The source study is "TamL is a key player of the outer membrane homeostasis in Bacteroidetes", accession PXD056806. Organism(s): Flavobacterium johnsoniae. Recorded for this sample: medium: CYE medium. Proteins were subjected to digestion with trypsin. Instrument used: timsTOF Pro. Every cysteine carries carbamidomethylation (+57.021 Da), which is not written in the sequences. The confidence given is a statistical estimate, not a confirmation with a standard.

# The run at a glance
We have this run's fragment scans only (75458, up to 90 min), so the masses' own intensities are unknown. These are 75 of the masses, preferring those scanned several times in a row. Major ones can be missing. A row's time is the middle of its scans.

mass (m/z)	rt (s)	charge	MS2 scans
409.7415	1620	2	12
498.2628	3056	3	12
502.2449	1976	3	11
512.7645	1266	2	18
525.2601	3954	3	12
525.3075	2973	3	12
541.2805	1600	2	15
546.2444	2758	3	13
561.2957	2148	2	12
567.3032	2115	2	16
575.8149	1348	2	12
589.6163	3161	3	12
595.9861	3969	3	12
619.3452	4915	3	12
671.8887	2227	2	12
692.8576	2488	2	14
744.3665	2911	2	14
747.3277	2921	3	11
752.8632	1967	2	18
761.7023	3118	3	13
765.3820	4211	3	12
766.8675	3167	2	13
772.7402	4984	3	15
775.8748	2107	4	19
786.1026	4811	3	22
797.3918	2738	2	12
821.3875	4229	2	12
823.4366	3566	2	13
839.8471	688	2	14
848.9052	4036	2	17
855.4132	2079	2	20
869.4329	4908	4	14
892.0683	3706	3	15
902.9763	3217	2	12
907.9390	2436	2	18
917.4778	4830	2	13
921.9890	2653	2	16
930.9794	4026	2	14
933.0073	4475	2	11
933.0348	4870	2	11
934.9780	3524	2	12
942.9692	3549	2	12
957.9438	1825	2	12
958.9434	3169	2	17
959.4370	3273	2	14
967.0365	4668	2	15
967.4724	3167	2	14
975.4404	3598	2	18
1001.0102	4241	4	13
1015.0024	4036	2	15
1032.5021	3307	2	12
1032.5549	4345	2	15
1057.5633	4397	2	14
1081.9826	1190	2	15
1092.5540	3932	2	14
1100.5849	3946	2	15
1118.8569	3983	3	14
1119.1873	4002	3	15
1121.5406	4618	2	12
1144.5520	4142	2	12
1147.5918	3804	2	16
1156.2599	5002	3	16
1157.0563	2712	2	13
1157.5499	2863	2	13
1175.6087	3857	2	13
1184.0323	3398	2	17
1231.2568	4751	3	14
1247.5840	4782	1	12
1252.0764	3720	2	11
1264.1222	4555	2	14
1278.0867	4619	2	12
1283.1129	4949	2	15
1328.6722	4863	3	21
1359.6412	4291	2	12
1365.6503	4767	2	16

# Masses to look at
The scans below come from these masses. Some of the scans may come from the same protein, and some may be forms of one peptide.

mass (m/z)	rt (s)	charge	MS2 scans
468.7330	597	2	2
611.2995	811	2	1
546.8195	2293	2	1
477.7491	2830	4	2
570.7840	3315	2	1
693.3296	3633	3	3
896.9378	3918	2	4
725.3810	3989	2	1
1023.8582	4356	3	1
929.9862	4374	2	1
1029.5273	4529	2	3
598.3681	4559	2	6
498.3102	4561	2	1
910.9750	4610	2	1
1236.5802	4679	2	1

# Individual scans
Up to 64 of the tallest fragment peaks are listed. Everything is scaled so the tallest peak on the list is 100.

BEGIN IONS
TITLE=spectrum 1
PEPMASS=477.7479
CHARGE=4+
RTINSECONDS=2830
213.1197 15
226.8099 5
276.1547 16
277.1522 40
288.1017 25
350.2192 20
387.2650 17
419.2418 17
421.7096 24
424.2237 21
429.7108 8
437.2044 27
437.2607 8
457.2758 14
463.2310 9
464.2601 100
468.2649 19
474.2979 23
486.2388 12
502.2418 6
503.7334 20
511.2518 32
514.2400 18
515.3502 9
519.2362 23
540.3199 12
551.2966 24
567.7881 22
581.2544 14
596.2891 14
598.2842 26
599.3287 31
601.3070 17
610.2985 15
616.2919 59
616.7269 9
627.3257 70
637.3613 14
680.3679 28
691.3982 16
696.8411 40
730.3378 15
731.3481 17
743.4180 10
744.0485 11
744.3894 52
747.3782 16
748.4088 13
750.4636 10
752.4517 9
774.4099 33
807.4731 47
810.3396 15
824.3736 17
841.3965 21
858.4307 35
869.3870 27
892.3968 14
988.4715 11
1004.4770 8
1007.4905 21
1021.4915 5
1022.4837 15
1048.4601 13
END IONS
Top candidate: LHVNYFLYNKPENEK
Conf.: confident, 99%
Peak assignments: b4 464.2601; b5 627.3257; y5 616.2919; y6 744.3894; y7 858.4307; y8(2+) 511.2518; a5 599.3287; y5-H2O 598.2842; y4 519.2362; y9(2+) 567.7881; int(YFL) 424.2237; y7-NH3 841.3965; b3 350.2192; int(HVNY) 514.2400; y2 276.1547; b5-NH3 610.2985; y7(2+) 429.7108; y8-NH3 1004.4770; y8-H2O(2+) 502.2418; y8 1021.4915

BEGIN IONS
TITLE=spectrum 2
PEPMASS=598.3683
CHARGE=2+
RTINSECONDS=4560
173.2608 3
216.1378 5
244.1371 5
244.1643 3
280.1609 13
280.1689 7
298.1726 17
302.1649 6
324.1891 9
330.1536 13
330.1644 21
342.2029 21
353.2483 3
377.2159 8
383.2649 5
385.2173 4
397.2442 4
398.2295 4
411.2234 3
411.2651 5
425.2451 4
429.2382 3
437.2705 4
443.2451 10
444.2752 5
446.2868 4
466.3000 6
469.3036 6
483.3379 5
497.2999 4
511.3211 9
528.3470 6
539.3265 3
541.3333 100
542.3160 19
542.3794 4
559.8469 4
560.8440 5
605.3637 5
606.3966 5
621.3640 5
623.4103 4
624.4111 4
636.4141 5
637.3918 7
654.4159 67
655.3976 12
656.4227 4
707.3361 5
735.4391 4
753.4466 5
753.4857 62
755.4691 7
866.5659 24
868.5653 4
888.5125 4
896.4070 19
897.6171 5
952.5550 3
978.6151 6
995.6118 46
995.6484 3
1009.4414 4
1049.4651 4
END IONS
Top candidate: SIELVLPSLPK
Conf.: confident, 99%
Peak assignments: y5 541.3333; y6 654.4159; y7 753.4857; y9 995.6118; y8 866.5659; b3 330.1644; int(ELV) 342.2029; b5 542.3160; int(LPS) 298.1726; b6 655.3976; b4 443.2451; int(ELV-H2O) 324.1891; b6-H2O 637.3918; a3 302.1649; y4 444.2752; y6-H2O 636.4141; int(VLPS) 397.2442; b4-H2O 425.2451; b9 952.5550; y2 244.1643

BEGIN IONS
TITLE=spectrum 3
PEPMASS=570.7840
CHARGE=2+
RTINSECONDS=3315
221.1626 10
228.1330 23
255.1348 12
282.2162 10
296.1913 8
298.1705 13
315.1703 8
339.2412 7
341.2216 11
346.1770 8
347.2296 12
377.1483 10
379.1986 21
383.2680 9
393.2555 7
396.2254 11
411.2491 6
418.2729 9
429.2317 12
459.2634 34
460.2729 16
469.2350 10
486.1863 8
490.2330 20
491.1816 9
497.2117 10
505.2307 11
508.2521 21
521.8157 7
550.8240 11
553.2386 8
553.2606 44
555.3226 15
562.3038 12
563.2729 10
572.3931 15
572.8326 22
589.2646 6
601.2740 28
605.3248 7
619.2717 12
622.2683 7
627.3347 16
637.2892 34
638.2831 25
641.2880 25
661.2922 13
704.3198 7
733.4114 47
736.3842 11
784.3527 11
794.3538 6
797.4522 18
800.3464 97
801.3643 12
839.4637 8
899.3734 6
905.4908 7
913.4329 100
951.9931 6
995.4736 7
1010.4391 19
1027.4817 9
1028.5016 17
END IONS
Top candidate: LNLYEEMTK
Conf.: confident, 99%
Peak assignments: y7 913.4329; y6 800.3464; y5 637.2892; b2 228.1330; y4 508.2521; y3 379.1986; y4-H2O 490.2330; y8-NH3 1010.4391; y5-H2O 619.2717; b3 341.2216; y8-H2O(2+) 505.2307; int(EEMT) 491.1816; y8 1027.4817

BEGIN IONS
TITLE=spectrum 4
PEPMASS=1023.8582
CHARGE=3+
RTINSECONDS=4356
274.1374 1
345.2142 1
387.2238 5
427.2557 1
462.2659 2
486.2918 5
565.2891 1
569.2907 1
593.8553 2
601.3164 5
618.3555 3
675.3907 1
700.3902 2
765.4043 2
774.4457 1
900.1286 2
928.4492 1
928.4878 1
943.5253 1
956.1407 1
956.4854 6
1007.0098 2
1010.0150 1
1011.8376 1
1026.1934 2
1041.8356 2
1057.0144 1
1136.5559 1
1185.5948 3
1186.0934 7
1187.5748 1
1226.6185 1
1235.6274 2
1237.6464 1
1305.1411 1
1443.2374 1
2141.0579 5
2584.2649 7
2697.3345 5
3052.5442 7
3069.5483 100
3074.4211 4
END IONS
Top candidate: VSSVLDVTQQTGDFENYKVNGGIGVISSR
Conf.: fairly confident, 90%
Peak assignments: precursor 3069.5483; y24 2584.2649; y18(2+) 956.4854; b5 486.2918; b6 601.3164; y20 2141.0579; y25 2697.3345; int(SSVL) 387.2238; y6 618.3555; y22(2+) 1185.5948; y4 462.2659; b7 700.3902; y12(2+) 593.8553; y19(2+) 1007.0098; y13(2+) 675.3907; int(VLDV) 427.2557; b23(2+) 1226.6185; b3 274.1374

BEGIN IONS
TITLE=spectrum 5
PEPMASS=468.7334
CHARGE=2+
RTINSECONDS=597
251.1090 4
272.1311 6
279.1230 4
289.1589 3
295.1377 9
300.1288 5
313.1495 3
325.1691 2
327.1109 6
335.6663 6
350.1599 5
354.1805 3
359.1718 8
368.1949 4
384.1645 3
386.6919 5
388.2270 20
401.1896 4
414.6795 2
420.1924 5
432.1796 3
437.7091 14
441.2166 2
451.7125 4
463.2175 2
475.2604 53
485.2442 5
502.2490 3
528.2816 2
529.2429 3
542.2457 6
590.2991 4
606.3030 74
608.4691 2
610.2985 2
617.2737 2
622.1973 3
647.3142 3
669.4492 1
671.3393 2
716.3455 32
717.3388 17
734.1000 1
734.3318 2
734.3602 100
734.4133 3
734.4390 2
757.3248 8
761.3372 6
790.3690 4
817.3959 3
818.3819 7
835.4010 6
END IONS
Top candidate: TTQMSVNR
Conf.: confident, 99%
Peak assignments: y6 734.3602; y5 606.3030; y4 475.2604; y6-H2O 716.3455; y3 388.2270; y6-NH3 717.3388; y5-NH3(2+) 295.1377; y6-NH3(2+) 359.1718; y7-NH3 818.3819; y7 835.4010; y2-NH3 272.1311; y2 289.1589; b3-H2O 313.1495; y7-H2O 817.3959

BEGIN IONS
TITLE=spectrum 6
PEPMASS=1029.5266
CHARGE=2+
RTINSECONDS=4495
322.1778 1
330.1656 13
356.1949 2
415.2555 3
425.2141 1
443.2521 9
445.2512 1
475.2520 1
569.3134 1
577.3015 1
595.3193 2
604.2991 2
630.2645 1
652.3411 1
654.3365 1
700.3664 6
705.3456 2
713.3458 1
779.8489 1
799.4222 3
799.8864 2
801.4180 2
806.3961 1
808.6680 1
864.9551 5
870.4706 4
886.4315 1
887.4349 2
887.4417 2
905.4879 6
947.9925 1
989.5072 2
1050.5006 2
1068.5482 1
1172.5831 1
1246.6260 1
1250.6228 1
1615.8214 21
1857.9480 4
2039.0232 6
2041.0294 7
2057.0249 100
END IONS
Top candidate: SIEIPNGNYTVAVSYVGFK
Conf.: fairly confident, 90%
Peak assignments: y15 1615.8214; b3 330.1656; b4 443.2521; y6 700.3664; y16(2+) 864.9551; y8 870.4706; y17 1857.9480; y7 799.4222; a4 415.2555; y15-NH3(2+) 799.8864; b6 654.3365

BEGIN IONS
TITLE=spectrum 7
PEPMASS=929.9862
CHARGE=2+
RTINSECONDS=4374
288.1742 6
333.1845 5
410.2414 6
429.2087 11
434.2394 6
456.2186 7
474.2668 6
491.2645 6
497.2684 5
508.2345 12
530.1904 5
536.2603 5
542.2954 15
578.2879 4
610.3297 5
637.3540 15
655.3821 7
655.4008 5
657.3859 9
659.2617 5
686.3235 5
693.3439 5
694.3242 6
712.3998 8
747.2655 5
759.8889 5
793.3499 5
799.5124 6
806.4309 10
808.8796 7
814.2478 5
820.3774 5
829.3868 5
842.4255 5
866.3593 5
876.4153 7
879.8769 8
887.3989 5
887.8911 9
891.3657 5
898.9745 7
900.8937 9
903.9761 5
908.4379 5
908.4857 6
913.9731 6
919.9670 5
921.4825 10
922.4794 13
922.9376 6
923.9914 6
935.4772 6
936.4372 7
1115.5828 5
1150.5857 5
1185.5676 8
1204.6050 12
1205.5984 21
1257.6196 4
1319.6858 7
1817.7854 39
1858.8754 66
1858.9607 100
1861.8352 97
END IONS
Top candidate: LINSNIGNDILNSGTWK
Conf.: fairly confident, 90%
Peak assignments: b5 542.2954; y11 1204.6050; precursor-NH3(2+) 921.4825; b7 712.3998; b6 655.3821; y4 491.2645; b4-H2O 410.2414; y3 434.2394; y14(2+) 759.8889; y5 578.2879

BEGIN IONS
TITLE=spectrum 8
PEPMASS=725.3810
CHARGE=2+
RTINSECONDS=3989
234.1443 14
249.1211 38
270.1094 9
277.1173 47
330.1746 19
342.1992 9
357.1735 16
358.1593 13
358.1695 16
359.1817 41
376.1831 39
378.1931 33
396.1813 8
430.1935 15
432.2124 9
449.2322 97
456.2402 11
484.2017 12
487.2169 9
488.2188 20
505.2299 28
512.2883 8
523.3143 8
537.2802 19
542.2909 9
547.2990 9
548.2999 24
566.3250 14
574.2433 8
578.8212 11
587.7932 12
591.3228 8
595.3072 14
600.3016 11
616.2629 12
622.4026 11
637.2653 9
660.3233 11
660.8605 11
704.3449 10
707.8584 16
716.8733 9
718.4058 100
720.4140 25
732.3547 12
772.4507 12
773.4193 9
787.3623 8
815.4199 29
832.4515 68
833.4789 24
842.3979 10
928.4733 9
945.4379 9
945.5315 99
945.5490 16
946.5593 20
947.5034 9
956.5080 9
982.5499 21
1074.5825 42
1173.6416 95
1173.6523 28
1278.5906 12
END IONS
Top candidate: EFVELNGLVASGSK
Conf.: confident, 99%
Peak assignments: y8 718.4058; y10 945.5315; y5 449.2322; y9 832.4515; b2 277.1173; y11 1074.5825; b3 376.1831; a2 249.1211; y4 378.1931; y9-NH3 815.4199; y12 1173.6523; b4 505.2299; y6 548.2999; int(ELN) 357.1735; b3-H2O 358.1695; y2 234.1443; b6 732.3547; y12-NH3(2+) 578.8212; b5-H2O 600.3016; int(VELN) 456.2402; y13(2+) 660.8605; int(VEL) 342.1992; b4-H2O 487.2169; y5-NH3 432.2124; precursor-NH3(2+) 716.8733

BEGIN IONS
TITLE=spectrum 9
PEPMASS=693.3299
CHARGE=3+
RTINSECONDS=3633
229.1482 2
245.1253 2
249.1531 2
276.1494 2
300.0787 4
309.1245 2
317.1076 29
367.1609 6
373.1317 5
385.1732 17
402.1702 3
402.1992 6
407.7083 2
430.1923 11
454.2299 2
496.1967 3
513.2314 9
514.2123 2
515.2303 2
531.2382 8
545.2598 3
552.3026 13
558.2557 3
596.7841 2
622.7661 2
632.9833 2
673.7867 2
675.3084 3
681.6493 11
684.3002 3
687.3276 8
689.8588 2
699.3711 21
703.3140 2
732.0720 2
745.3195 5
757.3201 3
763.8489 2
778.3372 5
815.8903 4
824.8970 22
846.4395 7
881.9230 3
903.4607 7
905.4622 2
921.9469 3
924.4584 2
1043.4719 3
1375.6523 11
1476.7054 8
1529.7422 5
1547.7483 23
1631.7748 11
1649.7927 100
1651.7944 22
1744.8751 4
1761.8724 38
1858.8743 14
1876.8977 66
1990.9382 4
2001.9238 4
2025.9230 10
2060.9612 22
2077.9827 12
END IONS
Top candidate: SNDLTATKDDNGFFYIEK
Conf.: confident, 99%
Peak assignments: y16 1876.8977; y15 1761.8724; b3 317.1076; y13 1547.7483; y14(2+) 824.8970; y5 699.3711; y16-H2O 1858.8743; y4 552.3026; precursor 2077.9827; y11 1375.6523; b4 430.1923; y14-NH3 1631.7748; b5-H2O 513.2314; b5 531.2382; y12 1476.7054; precursor-H2O(3+) 687.3276; y7 903.4607; y6 846.4395; a4 402.1992; y13-H2O 1529.7422; b3-NH3 300.0787; y14-H2O(2+) 815.8903; y17 1990.9382; b10-H2O 1043.4719; y9-NH3(2+) 558.2557; int(GFFY) 515.2303; b5-NH3 514.2123; b14(2+) 763.8489

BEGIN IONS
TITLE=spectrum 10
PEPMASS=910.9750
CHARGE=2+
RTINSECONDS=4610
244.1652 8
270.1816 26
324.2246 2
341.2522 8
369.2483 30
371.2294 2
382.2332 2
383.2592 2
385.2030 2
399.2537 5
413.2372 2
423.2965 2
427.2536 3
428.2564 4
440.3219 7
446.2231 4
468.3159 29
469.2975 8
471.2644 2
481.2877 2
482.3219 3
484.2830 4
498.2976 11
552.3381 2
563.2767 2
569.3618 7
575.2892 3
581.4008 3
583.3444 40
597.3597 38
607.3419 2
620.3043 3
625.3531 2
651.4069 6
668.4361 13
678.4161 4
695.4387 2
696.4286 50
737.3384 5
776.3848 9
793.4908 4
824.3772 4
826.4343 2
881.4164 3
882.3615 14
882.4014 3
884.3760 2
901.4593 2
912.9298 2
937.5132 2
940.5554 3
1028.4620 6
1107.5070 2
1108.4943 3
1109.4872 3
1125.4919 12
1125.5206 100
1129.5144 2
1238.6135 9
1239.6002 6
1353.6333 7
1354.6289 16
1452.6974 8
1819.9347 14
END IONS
Top candidate: GLVVVDLPFGSYQSDPK
Conf.: confident, 99%
Peak assignments: y10 1125.5206; b7 696.4286; b6 583.3444; b4 369.2483; b5 468.3159; b3 270.1816; a7 668.4361; y14(2+) 776.3848; y11 1238.6135; a4 341.2522; y13 1452.6974; y2 244.1652; a5 440.3219; y12 1353.6333; y9 1028.4620; y6 737.3384; b7-H2O 678.4161; y4 446.2231; b8 793.4908; y7 824.3772; int(VVDL) 427.2536; y10-NH3 1108.4943; b9 940.5554; int(VVVD) 413.2372; y10-H2O 1107.5070

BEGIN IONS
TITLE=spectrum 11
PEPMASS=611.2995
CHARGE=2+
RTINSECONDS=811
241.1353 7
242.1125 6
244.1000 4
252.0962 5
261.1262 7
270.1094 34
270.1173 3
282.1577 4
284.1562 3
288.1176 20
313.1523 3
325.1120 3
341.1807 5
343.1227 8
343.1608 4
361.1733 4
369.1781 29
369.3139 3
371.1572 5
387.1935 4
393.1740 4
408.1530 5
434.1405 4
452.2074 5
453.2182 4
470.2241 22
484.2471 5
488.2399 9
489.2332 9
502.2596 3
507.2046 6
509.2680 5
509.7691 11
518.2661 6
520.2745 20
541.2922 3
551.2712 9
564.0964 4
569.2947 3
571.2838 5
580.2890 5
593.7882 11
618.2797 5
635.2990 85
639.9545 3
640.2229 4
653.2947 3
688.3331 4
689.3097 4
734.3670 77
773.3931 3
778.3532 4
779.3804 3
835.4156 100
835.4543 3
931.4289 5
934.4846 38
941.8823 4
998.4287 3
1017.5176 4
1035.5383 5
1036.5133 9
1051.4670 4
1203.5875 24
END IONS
Top candidate: DATVTVN[Deamidated]GSTQK
Conf.: confident, 99%
Peak assignments: y8 835.4156; y6 635.2990; y7 734.3670; y9 934.4846; b3-H2O 270.1094; b4-H2O 369.1781; b5-H2O 470.2241; b3 288.1176; y5 520.2745; b5 488.2399; y10(2+) 518.2661; y10 1035.5383; y6-NH3 618.2797; y10-H2O(2+) 509.2680; b4 387.1935; y10-H2O 1017.5176; b6-H2O 569.2947; y5-H2O 502.2596

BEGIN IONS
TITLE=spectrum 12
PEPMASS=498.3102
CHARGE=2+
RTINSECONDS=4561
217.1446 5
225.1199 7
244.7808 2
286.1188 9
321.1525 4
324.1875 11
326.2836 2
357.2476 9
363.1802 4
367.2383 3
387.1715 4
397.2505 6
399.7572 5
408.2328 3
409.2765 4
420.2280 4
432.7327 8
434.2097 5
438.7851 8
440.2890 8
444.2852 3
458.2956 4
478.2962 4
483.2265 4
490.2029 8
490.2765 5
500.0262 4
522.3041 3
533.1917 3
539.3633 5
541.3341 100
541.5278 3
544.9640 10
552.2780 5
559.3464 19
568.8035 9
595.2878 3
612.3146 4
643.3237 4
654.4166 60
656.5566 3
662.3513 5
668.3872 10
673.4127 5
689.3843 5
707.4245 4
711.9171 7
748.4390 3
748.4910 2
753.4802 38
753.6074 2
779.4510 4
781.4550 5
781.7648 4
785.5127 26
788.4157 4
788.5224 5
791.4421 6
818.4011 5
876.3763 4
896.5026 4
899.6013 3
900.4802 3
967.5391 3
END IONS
Relative to scan 2, the neutral mass is about 200.12 Da lighter. The peaks in common include that scan's y4, y5, y6 and y7.
Top candidate: ELVLPSLPK
Conf.: confident, 99%
Peak assignments: y5 541.3341; y6 654.4166; y7 753.4802; b3-H2O 324.1875; y3 357.2476; b2-H2O 225.1199; y4 444.2852

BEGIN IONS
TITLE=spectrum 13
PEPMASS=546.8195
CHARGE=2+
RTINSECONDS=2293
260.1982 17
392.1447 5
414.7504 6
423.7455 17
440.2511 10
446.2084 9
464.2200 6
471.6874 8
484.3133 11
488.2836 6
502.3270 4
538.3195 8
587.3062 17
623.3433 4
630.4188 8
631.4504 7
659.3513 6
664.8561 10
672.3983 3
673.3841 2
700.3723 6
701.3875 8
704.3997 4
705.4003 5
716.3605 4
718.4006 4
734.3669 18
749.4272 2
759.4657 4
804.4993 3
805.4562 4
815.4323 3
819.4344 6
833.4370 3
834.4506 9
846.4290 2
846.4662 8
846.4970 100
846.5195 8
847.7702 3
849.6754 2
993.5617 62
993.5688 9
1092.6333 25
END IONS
Top candidate: VFSEKLEIK
Conf.: confident, 99%
Peak assignments: y7 846.4970; y8 993.5617; precursor 1092.6333; y2 260.1982; y7(2+) 423.7455; y4-H2O 484.3133; y5 630.4188; y7-H2O(2+) 414.7504; y8-H2O(2+) 488.2836; y4 502.3270; y6 759.4657; b6 704.3997; b7 833.4370; b7-H2O 815.4323

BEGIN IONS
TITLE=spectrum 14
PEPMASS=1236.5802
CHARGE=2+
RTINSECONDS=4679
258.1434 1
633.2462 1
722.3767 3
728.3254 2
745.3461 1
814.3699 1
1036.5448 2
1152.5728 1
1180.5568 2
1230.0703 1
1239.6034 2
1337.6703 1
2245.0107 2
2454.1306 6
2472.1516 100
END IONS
Top candidate: NLGLSMENFEWDSNIQNYGLK
Conf.: fairly confident, 90%
Peak assignments: precursor 2472.1516; y6 722.3767; y19 2245.0107; y9 1036.5448; b7-NH3 728.3254; b7 745.3461; y11 1337.6703

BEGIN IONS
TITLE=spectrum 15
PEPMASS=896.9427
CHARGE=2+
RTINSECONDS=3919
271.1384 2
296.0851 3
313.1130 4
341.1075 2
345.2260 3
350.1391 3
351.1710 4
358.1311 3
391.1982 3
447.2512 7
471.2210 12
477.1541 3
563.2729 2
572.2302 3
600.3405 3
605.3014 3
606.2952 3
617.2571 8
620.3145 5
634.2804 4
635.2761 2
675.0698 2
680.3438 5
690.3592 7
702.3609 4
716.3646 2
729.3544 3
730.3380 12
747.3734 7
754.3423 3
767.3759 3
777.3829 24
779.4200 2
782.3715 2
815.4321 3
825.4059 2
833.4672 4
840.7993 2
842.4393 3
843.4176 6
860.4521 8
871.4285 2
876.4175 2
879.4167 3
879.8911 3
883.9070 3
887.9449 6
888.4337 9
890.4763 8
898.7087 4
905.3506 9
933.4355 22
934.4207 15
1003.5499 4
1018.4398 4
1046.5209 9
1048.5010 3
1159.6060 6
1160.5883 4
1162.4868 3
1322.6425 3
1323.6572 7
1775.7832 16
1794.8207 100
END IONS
Top candidate: QDNLYLIGEEGSEGLR
Conf.: confident, 99%
Peak assignments: y9 933.4355; b6-NH3 730.3380; b4 471.2210; precursor-NH3(2+) 888.4337; b9 1046.5209; b5-NH3 617.2571; b7 860.4521; b6 747.3734; y11 1159.6060; precursor-H2O(2+) 887.9449; b7-NH3 843.4176; b5 634.2804; y3 345.2260; a5 606.2952; b7-H2O 842.4393; b3 358.1311; y12 1322.6425; int(NLY) 391.1982; b6-H2O 729.3544; y8 876.4175; b3-NH3 341.1075

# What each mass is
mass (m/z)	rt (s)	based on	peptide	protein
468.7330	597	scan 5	TTQMSVNR	TonB-dependent receptor, plug (A5FNN2)
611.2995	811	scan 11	DATVTVN[Deamidated]GSTQK	GspD-like type II secretion system secretin protein (A5FMB4)
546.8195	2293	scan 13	VFSEKLEIK	GspD-like type II secretion system secretin protein (A5FMB4)
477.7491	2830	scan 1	LHVNYFLYNKPENEK	GspD-like type II secretion system secretin protein (A5FMB4)
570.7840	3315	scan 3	LNLYEEMTK	panB
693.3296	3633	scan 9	SNDLTATKDDNGFFYIEK	GspD-like type II secretion system secretin protein (A5FMB4)
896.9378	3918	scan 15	QDNLYLIGEEGSEGLR	GspD-like type II secretion system secretin protein (A5FMB4)
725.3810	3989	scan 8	EFVELNGLVASGSK	GspD-like type II secretion system secretin protein (A5FMB4)
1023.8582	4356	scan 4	VSSVLDVTQQTGDFENYKVNGGIGVISSR	TonB-dependent receptor, plug (A5FNN2)
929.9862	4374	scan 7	LINSNIGNDILNSGTWK	GspD-like type II secretion system secretin protein (A5FMB4)
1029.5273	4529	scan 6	SIEIPNGNYTVAVSYVGFK	TonB-dependent receptor, plug (A5FNN2)
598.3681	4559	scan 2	SIELVLPSLPK	GspD-like type II secretion system secretin protein (A5FMB4)
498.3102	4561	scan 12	ELVLPSLPK	GspD-like type II secretion system secretin protein (A5FMB4)
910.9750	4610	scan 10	GLVVVDLPFGSYQSDPK	panB
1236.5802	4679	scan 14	NLGLSMENFEWDSNIQNYGLK	TonB-dependent receptor, plug (A5FNN2)

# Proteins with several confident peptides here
- Scans 1, 2, 7, 8, 9, 11, 12, 13 and 15: 9 peptides of GspD-like type II secretion system secretin protein (Fjoh_0618, A5FMB4). These scans cover residues 194-211, 214-225, 269-283, 311-326, 337-370 and 506-522 of its 634 residues.
- Scans 3 and 10: 2 peptides of 3-methyl-2-oxobutanoate hydroxymethyltransferase (panB, A5FAQ5). These scans cover residues 86-102 and 243-251 of its 272 residues.
- Scans 4, 5, 6 and 14: 4 peptides of TonB-dependent receptor, plug (Fjoh_0150, A5FNN2). These scans cover residues 145-163, 203-210, 303-331 and 438-458 of its 872 residues.